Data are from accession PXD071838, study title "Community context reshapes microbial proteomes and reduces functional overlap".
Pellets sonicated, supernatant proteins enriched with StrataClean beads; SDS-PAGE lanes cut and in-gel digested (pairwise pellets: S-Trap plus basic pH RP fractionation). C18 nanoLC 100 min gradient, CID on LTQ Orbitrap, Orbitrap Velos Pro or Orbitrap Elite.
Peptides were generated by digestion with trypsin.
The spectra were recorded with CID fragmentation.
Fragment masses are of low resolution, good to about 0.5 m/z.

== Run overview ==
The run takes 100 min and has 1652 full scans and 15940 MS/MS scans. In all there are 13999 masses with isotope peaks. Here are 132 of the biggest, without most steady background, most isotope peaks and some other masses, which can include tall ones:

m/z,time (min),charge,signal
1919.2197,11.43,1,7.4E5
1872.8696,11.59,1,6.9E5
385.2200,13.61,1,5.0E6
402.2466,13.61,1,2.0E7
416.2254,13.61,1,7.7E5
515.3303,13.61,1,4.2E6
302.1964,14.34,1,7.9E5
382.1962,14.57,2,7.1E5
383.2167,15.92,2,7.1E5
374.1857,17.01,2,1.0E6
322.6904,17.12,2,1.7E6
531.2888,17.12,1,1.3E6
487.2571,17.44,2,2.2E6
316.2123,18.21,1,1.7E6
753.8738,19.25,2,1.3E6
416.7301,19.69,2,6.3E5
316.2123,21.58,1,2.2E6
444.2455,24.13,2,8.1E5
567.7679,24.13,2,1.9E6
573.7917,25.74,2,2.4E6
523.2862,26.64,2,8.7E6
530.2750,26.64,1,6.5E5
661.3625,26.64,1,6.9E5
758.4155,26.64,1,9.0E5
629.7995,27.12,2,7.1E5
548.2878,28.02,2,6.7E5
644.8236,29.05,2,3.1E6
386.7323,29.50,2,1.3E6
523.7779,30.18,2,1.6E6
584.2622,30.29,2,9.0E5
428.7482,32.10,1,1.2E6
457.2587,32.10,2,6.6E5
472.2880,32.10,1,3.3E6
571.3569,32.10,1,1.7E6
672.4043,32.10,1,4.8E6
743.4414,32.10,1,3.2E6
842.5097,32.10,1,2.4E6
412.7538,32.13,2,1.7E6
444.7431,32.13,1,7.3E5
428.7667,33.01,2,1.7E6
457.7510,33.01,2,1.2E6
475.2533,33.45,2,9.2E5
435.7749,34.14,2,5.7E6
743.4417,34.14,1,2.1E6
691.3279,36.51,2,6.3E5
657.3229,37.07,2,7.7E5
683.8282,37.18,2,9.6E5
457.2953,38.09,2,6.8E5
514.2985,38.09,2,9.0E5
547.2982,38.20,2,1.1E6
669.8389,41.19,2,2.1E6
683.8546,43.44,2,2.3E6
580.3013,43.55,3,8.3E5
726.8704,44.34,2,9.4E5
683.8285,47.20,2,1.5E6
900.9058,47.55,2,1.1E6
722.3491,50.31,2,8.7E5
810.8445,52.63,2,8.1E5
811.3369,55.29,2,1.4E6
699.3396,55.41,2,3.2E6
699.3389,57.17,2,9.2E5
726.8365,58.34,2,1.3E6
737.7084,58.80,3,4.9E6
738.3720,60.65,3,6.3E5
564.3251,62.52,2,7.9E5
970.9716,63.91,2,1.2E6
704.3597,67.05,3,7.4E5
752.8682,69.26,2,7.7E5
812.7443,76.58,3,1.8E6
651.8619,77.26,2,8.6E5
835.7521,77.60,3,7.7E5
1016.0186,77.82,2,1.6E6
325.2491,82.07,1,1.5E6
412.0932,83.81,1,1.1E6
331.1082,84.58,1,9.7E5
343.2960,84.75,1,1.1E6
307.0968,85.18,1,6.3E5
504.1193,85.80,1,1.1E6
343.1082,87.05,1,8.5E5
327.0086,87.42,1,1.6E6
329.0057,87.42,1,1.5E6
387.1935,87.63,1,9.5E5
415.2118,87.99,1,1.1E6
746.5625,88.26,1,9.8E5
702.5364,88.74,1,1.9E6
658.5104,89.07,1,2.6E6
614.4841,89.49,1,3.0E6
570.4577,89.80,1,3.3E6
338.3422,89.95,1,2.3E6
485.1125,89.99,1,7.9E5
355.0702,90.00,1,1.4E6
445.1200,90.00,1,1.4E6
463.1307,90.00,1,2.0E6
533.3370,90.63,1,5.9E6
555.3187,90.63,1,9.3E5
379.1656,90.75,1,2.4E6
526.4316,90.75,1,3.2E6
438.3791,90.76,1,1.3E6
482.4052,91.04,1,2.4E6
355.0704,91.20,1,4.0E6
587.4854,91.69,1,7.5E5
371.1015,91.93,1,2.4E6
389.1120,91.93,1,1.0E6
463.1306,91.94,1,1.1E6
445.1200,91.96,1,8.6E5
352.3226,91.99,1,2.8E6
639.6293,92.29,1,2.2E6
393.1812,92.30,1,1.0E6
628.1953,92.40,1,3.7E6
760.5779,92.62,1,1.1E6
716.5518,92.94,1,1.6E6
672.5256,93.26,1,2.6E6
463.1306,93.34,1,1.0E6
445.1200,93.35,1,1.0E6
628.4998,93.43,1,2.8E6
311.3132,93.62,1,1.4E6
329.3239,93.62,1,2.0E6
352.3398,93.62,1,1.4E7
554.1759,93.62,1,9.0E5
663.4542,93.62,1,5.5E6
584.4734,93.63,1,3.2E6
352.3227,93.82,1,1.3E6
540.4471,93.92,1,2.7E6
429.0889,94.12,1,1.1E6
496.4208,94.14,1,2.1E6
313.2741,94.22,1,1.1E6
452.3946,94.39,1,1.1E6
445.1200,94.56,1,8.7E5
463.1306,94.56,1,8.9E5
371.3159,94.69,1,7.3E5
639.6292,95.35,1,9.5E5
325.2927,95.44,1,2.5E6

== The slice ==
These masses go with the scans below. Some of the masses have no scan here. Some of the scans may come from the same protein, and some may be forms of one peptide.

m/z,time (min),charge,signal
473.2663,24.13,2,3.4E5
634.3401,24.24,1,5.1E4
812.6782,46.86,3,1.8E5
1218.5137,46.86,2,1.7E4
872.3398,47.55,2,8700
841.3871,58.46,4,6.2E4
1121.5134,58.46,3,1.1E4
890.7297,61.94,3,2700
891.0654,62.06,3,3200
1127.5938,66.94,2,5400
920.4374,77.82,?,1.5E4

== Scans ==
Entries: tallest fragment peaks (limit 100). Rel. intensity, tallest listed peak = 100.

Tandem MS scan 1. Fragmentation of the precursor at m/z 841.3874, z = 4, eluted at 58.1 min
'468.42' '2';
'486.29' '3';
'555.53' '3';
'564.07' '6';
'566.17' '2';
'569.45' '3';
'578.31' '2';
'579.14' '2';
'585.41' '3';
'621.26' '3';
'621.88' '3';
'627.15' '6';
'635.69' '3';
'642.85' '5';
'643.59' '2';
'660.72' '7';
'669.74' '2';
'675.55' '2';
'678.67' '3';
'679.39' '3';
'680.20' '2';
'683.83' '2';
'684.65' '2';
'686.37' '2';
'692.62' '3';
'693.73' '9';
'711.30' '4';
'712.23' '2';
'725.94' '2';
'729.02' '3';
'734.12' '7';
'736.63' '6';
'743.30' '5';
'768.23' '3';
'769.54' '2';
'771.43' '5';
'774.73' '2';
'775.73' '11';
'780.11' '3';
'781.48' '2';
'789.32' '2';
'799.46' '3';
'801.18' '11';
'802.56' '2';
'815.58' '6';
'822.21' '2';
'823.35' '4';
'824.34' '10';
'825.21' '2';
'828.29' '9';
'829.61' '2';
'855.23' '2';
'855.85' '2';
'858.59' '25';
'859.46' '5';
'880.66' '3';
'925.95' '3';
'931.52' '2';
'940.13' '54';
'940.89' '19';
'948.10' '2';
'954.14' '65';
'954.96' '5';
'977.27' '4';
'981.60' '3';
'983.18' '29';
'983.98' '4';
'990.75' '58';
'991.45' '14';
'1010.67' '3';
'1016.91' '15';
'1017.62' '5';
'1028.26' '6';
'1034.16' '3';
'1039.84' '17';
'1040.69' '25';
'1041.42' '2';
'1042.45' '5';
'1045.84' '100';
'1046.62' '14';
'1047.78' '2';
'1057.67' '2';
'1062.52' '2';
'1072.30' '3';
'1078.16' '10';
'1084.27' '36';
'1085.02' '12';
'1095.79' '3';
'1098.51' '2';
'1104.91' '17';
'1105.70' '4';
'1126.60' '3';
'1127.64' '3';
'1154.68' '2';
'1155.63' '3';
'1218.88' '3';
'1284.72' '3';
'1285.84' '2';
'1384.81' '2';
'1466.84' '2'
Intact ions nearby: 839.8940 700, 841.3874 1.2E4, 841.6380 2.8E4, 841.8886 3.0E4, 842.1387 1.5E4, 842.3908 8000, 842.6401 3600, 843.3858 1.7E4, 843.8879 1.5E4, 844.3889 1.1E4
Best hit: IDSTSPVVKDIEVTYDEDDDGDDKGVSGTYK
Confidence in the match: 99%
Ions assigned: y7 (711.30) | y11 (1126.60) | y15++ (801.18) | y16++ (858.59) | y17++ (940.13) | y18++ (990.75) | y19+++ (693.73) | y20++ (1104.91) | y27+++ (983.18) | y28+++ (1016.91) | y29+++ (1045.84) | y30+++ (1084.27) | b8 (799.46) | b10 (1042.45) | b11 (1155.63) | b12 (1284.72) | b15++ (824.34) | y26+++ or y9 (954.14) | y30-H2O+++ or y30-NH3+++ (1078.16) | y7 13C (712.23) | y11 13C (1127.64) | b12 13C (1285.84)

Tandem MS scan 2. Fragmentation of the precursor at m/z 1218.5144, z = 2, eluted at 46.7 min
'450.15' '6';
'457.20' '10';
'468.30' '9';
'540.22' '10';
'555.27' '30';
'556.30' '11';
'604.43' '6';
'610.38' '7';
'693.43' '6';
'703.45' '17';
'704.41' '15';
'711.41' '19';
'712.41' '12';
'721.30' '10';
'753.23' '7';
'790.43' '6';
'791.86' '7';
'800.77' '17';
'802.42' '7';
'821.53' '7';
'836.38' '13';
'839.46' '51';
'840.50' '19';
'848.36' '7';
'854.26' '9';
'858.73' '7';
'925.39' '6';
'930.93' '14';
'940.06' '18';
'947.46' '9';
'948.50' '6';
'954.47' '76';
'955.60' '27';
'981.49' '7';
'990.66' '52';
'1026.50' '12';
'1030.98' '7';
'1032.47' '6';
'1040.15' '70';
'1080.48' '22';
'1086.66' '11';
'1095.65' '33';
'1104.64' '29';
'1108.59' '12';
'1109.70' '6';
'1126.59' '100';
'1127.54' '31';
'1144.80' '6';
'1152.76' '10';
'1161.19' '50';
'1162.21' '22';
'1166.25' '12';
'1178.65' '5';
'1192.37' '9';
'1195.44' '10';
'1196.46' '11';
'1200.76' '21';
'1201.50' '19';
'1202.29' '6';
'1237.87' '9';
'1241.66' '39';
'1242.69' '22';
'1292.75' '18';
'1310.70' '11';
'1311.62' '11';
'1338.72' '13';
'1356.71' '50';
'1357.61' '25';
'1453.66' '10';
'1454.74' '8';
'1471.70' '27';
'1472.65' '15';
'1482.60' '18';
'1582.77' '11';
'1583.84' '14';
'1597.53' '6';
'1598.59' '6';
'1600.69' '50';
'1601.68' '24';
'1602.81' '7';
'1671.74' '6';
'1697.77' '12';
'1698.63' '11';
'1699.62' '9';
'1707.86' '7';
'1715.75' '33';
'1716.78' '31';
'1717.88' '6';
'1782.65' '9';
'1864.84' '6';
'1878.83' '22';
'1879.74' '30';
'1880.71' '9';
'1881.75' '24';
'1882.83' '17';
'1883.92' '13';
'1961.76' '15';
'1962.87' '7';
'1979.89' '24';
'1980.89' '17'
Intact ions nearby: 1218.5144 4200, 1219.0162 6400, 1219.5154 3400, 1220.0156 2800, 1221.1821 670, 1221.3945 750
Against scan 1, the neutral mass is about 926.51 Da lighter. Recurring here: that scan's y7, y11, y17++, y18++ and y20++.
Best hit: DIEVTYDEDDDGDDKGVSGTYK
Confidence in the match: 99%
Ions assigned: y4 (468.30) | y5 (555.27) | y7 (711.41) | y8 (839.46) | y9 (954.47) | y11 (1126.59) | y12 (1241.66) | y13 (1356.71) | y14 (1471.70) | y15 (1600.69) | y16 (1715.75) | y17 (1878.83) | y17++ (940.06) | y18 (1979.89) | y18++ (990.66) | y19++ (1040.15) | y20++ (1104.64) | y21++ (1161.19) | b4 (457.20) | b6 (721.30) | b7 (836.38) | b9 (1080.48) | b10 (1195.44) | b13 (1482.60) | b14 (1597.53) | b16 (1782.65) | b17 (1881.75) | y8-H2O (821.53) | y11-H2O (1108.59) | y14-H2O (1453.66) | y15-H2O++ (791.86) | y18-H2O++ (981.49) | y19-H2O++ (1030.98) | y20-H2O++ (1095.65) | b6-H2O (703.45) | b8-H2O (947.46) | b17-NH3 (1864.84) | y16-H2O or a15 (1697.77) | y5 13C (556.30) | y8 13C (840.50) | b8-H2O 13C (948.50) | y9 13C (955.60) | y11-H2O 13C (1109.70) | y11 13C (1127.54) | y12 13C (1242.69) | y13 13C (1357.61) | y14 13C (1472.65) | b14 13C (1598.59) | y15 13C (1601.68) | y16 13C (1716.78) | y17 13C (1879.74) | b17 13C (1882.83) | y18 13C (1980.89)

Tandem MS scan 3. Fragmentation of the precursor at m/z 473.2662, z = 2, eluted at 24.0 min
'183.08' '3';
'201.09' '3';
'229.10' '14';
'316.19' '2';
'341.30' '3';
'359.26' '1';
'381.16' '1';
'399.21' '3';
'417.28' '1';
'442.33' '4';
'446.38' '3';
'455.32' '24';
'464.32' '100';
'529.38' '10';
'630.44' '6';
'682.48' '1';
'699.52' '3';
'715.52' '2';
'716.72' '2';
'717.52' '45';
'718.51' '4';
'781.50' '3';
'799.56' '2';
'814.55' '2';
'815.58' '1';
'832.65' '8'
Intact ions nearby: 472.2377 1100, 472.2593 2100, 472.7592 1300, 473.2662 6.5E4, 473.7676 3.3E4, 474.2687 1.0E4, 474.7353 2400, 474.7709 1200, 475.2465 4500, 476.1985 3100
Best hit: IDSTSPVVK
Confidence in the match: 99%
Ions assigned: y4 (442.33) | y5 (529.38) | y6 (630.44) | y7 (717.52) | b2 (229.10) | b3 (316.19) | b4 (417.28) | b8 (799.56) | y7-H2O (699.52) | y8-H2O (814.55) | b4-H2O (399.21) | b8-H2O (781.50) | a2 (201.09) | precursor-H2O++ (464.32) | y7 13C (718.51) | y8-H2O 13C (815.58)

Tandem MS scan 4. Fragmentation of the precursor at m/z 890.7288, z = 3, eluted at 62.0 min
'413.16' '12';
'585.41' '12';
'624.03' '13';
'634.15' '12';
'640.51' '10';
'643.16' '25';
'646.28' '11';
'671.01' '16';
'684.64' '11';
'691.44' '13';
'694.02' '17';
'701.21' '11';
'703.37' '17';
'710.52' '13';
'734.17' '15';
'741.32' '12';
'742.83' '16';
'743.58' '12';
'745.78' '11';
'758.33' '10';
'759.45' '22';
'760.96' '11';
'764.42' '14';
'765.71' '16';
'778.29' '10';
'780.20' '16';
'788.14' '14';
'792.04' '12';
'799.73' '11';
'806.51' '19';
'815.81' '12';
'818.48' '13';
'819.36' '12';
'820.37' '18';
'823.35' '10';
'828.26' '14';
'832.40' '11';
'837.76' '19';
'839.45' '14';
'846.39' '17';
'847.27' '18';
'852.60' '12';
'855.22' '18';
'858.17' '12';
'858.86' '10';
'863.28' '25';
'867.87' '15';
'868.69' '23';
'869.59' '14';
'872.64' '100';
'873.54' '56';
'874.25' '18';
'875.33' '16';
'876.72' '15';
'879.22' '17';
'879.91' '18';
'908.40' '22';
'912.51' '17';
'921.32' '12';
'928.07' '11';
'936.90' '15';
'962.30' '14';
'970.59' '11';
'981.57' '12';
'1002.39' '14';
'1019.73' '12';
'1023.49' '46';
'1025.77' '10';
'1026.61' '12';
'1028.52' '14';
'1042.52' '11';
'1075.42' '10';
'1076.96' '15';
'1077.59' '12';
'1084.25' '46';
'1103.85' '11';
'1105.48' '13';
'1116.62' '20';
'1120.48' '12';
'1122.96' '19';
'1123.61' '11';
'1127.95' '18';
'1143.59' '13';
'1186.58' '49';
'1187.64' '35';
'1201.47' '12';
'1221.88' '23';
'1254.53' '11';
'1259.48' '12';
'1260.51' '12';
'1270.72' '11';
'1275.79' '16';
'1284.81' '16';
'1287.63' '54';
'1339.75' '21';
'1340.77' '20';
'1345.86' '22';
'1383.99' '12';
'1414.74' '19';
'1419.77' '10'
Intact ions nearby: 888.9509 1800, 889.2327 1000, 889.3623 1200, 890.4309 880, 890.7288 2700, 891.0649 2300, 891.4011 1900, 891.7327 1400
Best hit: IDSTSPVVKDIEVTYDEDDDGDDK
Confidence in the match: 99%
Ions assigned: y8 (908.40) | y9 (1023.49) | y10 (1186.58) | y11 (1287.63) | y12++ (694.02) | y13++ (758.33) | y15++ (872.64) | y19++ (1084.25) | y22++ (1221.88) | b12 (1284.81) | b12++ (643.16) | b13 (1383.99) | y10 13C (1187.64)

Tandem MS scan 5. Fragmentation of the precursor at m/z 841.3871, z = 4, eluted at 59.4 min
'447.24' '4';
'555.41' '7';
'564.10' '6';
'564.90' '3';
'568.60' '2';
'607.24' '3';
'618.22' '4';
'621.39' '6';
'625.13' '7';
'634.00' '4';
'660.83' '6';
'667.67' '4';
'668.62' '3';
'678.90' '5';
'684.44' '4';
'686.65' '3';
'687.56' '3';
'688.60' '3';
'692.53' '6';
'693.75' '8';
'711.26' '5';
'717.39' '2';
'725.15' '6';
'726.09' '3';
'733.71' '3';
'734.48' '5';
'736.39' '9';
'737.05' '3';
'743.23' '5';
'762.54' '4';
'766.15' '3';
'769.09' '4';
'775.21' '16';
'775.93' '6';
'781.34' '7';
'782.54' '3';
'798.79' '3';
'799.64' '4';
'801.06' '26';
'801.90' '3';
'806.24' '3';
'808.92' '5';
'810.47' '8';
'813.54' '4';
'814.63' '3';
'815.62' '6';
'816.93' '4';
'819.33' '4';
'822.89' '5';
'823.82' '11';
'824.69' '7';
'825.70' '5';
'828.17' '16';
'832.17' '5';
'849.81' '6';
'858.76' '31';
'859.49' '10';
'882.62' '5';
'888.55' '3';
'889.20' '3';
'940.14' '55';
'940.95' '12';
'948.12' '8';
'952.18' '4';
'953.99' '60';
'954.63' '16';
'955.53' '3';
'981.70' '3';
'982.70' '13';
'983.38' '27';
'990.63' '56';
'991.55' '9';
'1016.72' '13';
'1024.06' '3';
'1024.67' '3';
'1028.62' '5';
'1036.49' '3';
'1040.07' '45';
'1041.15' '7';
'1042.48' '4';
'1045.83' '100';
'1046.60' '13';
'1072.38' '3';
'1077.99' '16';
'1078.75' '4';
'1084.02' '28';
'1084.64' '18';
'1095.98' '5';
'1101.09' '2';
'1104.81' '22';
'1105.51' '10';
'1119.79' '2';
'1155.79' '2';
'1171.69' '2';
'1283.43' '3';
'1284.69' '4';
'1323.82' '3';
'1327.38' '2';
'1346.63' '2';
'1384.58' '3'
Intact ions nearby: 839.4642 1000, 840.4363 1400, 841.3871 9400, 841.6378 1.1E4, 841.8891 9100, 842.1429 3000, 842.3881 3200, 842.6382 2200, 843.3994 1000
Same precursor as scan 1. Shared peaks include that scan's y15++, y16++, y17++, y18++, y20++, y28+++, y29+++ and y30+++.
Best hit: IDSTSPVVKDIEVTYDEDDDGDDKGVSGTYK
Confidence in the match: 99%
Ions assigned: y5 (555.41) | y9 (954.63) | y14++ (736.39) | y15++ (801.06) | y16++ (858.76) | y17++ (940.14) | y18++ (990.63) | y19++ (1040.07) | y20++ (1104.81) | y26+++ (953.99) | y28+++ (1016.72) | y29+++ (1045.83) | y30+++ (1084.02) | b10 (1042.48) | b12 (1284.69) | y9 13C (955.53)

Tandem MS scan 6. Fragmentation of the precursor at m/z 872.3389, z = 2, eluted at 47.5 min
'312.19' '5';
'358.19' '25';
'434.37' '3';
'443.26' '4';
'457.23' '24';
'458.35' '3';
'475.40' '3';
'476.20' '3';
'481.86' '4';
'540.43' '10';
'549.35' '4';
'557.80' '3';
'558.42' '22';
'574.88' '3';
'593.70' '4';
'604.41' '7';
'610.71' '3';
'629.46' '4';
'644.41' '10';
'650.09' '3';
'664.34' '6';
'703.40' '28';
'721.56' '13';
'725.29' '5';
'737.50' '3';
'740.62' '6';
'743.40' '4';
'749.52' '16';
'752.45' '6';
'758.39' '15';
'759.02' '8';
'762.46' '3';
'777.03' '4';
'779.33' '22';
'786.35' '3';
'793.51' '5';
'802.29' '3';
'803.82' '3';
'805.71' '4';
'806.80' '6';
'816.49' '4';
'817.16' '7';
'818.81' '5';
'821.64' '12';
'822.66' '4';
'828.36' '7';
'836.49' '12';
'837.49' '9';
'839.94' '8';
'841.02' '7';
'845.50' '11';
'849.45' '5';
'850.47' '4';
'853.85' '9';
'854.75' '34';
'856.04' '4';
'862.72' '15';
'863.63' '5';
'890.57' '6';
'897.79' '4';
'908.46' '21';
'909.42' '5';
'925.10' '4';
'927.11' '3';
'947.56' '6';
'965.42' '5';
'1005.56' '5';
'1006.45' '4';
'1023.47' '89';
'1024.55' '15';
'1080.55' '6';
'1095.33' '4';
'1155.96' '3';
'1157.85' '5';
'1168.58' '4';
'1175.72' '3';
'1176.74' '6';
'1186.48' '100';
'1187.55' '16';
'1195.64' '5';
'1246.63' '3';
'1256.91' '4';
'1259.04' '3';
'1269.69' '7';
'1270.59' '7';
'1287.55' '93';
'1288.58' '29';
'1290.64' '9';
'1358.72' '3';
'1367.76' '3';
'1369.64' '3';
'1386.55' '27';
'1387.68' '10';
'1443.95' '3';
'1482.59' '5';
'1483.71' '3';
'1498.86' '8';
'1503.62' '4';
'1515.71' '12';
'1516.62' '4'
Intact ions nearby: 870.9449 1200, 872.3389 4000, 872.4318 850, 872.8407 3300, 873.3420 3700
Compared with scan 2, this peptide measures about 692.35 Da lighter. Recurring here: scan 2's b4, b6, b7, b9, b10 and b13. Moved by the same mass: scan 2's y11 to 434.37 (y4 here), y12 to 549.35 (y5 here), y13 to 664.34 (y6 here), y14 to 779.33 (y7 here), y15 to 908.46 (y8 here).
Best hit: DIEVTYDEDDDGDDK
Confidence in the match: 99%
Ions assigned: y4 (434.37) | y5 (549.35) | y6 (664.34) | y7 (779.33) | y8 (908.46) | y9 (1023.47) | y10 (1186.48) | y11 (1287.55) | y11++ (644.41) | y12 (1386.55) | y13 (1515.71) | y13++ (758.39) | b3 (358.19) | b4 (457.23) | b5 (558.42) | b6 (721.56) | b7 (836.49) | b8 (965.42) | b9 (1080.55) | b10 (1195.64) | b12 (1367.76) | b13 (1482.59) | y10-H2O (1168.58) | y11-NH3 (1270.59) | y12-NH3 (1369.64) | y13-H2O++ (749.52) | b5-H2O (540.43) | b6-H2O (703.40) | b8-H2O (947.56) | b4 13C (458.35) | y8 13C (909.42) | y9 13C (1024.55) | y10 13C (1187.55) | y11 13C (1288.58) | y12 13C (1387.68) | b13 13C (1483.71) | y13 13C (1516.62)

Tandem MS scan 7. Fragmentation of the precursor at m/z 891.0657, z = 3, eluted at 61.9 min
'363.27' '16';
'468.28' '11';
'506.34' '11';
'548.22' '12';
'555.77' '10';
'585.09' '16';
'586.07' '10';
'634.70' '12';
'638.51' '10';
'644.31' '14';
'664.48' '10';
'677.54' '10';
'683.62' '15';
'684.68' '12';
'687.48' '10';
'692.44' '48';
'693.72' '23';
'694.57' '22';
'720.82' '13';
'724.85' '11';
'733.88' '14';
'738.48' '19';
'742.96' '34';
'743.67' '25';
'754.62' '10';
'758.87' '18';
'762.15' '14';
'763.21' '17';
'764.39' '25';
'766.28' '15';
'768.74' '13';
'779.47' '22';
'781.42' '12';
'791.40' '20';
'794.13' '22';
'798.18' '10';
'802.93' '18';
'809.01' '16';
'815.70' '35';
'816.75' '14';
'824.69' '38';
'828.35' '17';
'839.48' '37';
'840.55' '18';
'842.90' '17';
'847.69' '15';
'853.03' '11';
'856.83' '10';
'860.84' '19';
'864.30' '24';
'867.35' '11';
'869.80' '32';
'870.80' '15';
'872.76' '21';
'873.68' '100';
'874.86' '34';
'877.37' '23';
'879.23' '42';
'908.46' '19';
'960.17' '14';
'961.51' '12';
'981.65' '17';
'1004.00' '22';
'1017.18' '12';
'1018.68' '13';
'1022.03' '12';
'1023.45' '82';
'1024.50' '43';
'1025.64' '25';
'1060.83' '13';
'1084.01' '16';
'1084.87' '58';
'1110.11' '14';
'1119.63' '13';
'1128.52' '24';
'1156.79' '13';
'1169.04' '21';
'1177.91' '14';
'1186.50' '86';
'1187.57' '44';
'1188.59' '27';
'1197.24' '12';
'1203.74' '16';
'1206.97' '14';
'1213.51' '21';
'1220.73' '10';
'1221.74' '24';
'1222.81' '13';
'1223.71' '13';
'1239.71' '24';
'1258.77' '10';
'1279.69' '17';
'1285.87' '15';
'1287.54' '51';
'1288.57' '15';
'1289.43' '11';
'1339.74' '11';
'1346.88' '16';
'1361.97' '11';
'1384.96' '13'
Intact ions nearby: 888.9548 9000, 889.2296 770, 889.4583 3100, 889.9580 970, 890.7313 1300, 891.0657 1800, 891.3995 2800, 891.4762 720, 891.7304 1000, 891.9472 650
Best hit: IDSTSPVVKDIEVTYDEDDDGDDK at M+1
Confidence in the match: 90%
Ions assigned: y6 (664.48) | y7 (779.47) | y8 (908.46) | y9 (1023.45) | y10 (1186.50) | y11 (1287.54) | y19++ (1084.01) | y22++ (1221.74) | b13++ (692.44) | b14++ (742.96) | b15++ (824.69) | b18++ (1004.00) | b15-H2O++ (815.70) | y9 13C (1024.50) | y10 13C (1187.57) | y11 13C (1288.57)

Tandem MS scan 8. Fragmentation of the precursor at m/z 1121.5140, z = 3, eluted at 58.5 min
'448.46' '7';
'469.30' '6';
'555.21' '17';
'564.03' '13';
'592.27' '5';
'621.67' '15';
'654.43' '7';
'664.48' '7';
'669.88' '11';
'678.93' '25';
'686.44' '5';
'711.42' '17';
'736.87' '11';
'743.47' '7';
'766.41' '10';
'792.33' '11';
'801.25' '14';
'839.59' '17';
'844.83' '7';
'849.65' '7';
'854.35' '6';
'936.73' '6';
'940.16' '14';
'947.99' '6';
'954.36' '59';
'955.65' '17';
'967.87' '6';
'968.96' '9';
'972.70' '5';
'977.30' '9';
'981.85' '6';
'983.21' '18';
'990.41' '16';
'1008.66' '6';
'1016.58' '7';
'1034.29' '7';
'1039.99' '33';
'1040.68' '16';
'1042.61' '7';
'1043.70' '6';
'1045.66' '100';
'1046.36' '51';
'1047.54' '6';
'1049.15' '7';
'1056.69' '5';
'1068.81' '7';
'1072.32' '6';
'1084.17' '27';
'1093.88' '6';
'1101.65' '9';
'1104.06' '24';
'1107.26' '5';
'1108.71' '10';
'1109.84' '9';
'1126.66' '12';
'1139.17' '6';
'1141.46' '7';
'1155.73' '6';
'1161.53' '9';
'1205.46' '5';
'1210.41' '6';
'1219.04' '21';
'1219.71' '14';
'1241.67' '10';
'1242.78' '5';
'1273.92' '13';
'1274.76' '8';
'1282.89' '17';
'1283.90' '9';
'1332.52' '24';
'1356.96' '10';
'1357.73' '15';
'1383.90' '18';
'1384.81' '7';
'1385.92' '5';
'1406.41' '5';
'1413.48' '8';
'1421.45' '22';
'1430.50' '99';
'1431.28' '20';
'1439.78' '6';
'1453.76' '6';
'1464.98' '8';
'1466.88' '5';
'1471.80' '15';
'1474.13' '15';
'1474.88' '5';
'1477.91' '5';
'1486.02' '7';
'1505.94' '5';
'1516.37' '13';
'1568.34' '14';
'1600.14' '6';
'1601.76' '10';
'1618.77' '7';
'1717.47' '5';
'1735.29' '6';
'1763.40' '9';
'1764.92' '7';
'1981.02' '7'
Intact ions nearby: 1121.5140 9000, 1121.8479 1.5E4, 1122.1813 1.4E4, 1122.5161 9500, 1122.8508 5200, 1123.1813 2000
Same neutral mass as scan 1, at another charge and at about the same time. Shared peaks include scan 1's y7, y11, y15++, y17++, y18++, y27+++, y29+++ and y30+++.
Best hit: IDSTSPVVKDIEVTYDEDDDGDDKGVSGTYK
Confidence in the match: 99%
Ions assigned: y5 (555.21) | y6 (654.43) | y7 (711.42) | y8 (839.59) | y9 (954.36) | y11 (1126.66) | y11++ (564.03) | y12 (1241.67) | y13++ (678.93) | y14 (1471.80) | y15++ (801.25) | y17++ (940.16) | y18++ (990.41) | y19++ (1039.99) | y23++ (1282.89) | y24++ (1332.52) | y26++ (1430.50) | y27++ (1474.13) | y27+++ (983.21) | y29+++ (1045.66) | y30+++ (1084.17) | b10 (1042.61) | b11 (1155.73) | b13 (1383.90) | y11-H2O (1108.71) | y14-H2O (1453.76) | y26-H2O++ (1421.45) | y27-H2O++ (1464.98) | b14-H2O (1466.88) | y11-H2O 13C (1109.84) | y12 13C (1242.78) | b13 13C (1384.81)

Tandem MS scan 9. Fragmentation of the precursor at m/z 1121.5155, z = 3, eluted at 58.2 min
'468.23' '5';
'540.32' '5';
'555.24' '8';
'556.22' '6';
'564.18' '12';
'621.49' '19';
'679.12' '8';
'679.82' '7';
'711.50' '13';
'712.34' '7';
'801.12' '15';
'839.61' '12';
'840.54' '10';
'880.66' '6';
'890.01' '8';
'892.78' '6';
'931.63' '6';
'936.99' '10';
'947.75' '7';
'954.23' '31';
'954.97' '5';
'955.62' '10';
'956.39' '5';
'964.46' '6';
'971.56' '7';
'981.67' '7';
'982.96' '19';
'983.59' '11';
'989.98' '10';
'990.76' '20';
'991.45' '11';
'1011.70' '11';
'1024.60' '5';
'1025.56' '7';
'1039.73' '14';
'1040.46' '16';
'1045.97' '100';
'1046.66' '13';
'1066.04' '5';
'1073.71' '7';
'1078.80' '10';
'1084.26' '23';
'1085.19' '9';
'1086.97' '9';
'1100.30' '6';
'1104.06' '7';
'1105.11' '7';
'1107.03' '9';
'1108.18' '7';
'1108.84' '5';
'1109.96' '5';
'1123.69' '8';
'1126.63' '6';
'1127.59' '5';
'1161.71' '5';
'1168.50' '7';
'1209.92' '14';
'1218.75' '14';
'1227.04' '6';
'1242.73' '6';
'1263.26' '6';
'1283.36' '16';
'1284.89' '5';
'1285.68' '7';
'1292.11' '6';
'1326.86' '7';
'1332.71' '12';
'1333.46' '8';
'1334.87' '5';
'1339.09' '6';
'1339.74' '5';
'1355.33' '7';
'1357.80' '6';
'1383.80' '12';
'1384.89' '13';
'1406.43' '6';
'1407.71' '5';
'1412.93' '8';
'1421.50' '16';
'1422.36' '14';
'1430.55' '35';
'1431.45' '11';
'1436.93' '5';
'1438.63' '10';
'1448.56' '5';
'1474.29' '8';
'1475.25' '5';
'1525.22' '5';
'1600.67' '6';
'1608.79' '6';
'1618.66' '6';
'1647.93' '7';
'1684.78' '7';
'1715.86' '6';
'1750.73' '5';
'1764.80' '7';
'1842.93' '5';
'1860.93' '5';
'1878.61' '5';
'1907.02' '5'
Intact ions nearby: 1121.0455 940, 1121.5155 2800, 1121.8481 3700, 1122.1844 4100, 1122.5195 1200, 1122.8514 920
Same neutral mass as scan 1, in a different charge state and at about the same time. The peaks in common include scan 1's b12, y7, y11, y15++, y18++, y27+++, y29+++ and y30+++.
Best hit: IDSTSPVVKDIEVTYDEDDDGDDKGVSGTYK
Confidence in the match: 99%
Ions assigned: y4 (468.23) | y5 (555.24) | y7 (711.50) | y8 (839.61) | y11 (1126.63) | y11++ (564.18) | y13++ (679.12) | y15 (1600.67) | y15++ (801.12) | y16 (1715.86) | y18++ (990.76) | y22++ (1218.75) | y26++ (1430.55) | y27+++ (982.96) | y29+++ (1045.97) | y30+++ (1084.26) | b12 (1284.89) | b13 (1383.80) | b15 (1647.93) | b24++ (1326.86) | b25++ (1355.33) | b26+++ (936.99) | b30++ (1608.79) | y13-NH3 (1339.74) | b10-H2O (1024.60) | b10-NH3 (1025.56) | y26+++ or y9 (954.23) | y29-H2O+++ or y19++ (1039.73) | y7 13C (712.34) | y11 13C (1127.59)

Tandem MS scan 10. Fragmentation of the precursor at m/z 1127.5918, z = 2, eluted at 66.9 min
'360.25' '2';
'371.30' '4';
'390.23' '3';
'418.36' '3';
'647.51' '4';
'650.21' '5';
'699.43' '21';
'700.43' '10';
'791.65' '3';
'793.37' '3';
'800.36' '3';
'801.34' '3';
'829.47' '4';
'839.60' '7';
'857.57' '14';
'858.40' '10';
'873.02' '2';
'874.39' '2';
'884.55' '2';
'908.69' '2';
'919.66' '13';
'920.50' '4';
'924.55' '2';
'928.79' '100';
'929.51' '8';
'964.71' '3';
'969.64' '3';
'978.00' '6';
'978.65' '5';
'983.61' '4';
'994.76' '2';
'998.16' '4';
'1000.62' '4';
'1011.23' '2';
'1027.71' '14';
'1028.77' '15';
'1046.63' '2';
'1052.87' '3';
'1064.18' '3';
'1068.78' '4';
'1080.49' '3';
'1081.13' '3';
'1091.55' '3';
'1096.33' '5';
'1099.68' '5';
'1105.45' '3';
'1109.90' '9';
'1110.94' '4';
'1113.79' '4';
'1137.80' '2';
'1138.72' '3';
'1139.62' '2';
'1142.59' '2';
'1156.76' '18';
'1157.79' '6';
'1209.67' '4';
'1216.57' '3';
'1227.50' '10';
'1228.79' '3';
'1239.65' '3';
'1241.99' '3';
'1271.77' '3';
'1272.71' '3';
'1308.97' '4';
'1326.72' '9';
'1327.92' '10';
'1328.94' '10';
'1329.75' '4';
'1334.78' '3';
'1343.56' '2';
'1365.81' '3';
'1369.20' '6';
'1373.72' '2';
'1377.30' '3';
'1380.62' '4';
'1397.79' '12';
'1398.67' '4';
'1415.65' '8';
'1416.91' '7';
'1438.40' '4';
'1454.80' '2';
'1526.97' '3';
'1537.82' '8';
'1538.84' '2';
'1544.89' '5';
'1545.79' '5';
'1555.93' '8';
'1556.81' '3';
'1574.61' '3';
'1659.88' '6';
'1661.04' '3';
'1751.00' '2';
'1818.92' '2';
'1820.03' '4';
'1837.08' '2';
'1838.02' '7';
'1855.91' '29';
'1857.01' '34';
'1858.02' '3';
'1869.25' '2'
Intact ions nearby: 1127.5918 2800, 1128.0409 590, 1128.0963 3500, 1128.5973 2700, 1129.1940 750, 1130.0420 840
Best hit: VSLVPVDESGN[Deamidated]EVAGTPIAGTIK
Confidence in the match: 98%
Ions assigned: y4 (418.36) | y7 (699.43) | y9 (857.57) | y11 (1027.71) | y12 (1156.76) | y13 (1271.77) | y14 (1328.94) | y15 (1415.65) | y16 (1544.89) | y17 (1659.88) | y19 (1855.91) | b10 (983.61) | b12 (1227.50) | b13 (1326.72) | b14 (1397.79) | b15 (1454.80) | b16 (1555.93) | b19 (1837.08) | y12-H2O (1138.72) | y16-H2O (1526.97) | y19-H2O (1838.02) | y19-H2O++ (919.66) | b9-H2O (908.69) | b12-H2O (1209.67) | b16-H2O (1537.82) | b19-H2O (1818.92) | b19-NH3 (1820.03) | a4 (371.30) | y10 or y19++ (928.79) | y7 13C (700.43) | y9 13C (858.40) | y12 13C (1157.79) | y14 13C (1329.75) | b14 13C (1398.67) | y16 13C (1545.79) | b16 13C (1556.81) | y17 13C (1661.04) | y19 13C (1857.01)

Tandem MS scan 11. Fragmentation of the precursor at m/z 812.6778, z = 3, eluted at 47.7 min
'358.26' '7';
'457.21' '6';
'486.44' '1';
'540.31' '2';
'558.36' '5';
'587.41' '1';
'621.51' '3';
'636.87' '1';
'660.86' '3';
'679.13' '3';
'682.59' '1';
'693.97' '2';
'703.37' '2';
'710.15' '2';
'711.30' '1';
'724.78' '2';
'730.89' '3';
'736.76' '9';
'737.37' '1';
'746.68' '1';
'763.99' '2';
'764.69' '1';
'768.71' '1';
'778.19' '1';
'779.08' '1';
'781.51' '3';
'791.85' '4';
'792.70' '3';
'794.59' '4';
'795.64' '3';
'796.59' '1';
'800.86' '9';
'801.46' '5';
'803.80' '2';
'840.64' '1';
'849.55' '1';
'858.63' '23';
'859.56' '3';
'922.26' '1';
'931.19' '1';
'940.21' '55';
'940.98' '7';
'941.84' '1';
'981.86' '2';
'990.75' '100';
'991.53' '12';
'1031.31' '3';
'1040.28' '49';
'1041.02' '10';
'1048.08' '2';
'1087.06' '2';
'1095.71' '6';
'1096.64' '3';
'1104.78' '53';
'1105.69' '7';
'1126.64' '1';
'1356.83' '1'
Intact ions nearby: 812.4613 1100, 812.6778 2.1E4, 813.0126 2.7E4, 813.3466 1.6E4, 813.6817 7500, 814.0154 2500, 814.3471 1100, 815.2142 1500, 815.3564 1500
Same neutral mass as scan 2, at another charge. The peaks in common include that scan's b4, y11, y17++, y18++, y19++ and y20++.
Best hit: DIEVTYDEDDDGDDKGVSGTYK
Confidence in the match: 99%
Ions assigned: y11 (1126.64) | y12++ (621.51) | y13++ (679.13) | y15++ (800.86) | y16++ (858.63) | y17++ (940.21) | y18++ (990.75) | y18+++ (660.86) | y19++ (1040.28) | y20++ (1104.78) | b3 (358.26) | b4 (457.21) | b5 (558.36) | y15-H2O++ (791.85) | y20-H2O++ (1095.71) | b6-H2O (703.37) | y14++ or y20+++ (736.76)

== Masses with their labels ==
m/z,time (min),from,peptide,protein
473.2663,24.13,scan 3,IDSTSPVVK,Ig-like domain (Group 3) (A0A1M6C3D4)
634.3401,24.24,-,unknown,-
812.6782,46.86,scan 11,DIEVTYDEDDDGDDKGVSGTYK,Ig-like domain (Group 3) (A0A1M6C3D4)
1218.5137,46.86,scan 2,DIEVTYDEDDDGDDKGVSGTYK,Ig-like domain (Group 3) (A0A1M6C3D4)
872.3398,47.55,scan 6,DIEVTYDEDDDGDDK,Ig-like domain (Group 3) (A0A1M6C3D4)
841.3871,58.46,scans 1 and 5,IDSTSPVVKDIEVTYDEDDDGDDKGVSGTYK,Ig-like domain (Group 3) (A0A1M6C3D4)
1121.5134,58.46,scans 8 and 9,IDSTSPVVKDIEVTYDEDDDGDDKGVSGTYK,Ig-like domain (Group 3) (A0A1M6C3D4)
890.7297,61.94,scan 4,IDSTSPVVKDIEVTYDEDDDGDDK,Ig-like domain (Group 3) (A0A1M6C3D4)
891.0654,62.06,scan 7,IDSTSPVVKDIEVTYDEDDDGDDK at M+1,Ig-like domain (Group 3) (A0A1M6C3D4)
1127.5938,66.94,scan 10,VSLVPVDESGN[Deamidated]EVAGTPIAGTIK,Ig-like domain (Group 3) (A0A1M6C3D4)
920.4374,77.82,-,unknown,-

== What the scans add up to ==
- Scans 1, 2, 3, 4, 5, 6, 7, 8, 9, 10 and 11: 6 peptides of Ig-like domain (Group 3) (SAMN02745229_03264, A0A1M6C3D4, Butyrivibrio fibrisolvens). These scans cover residues 358-380 and 433-463 of its 1418 residues.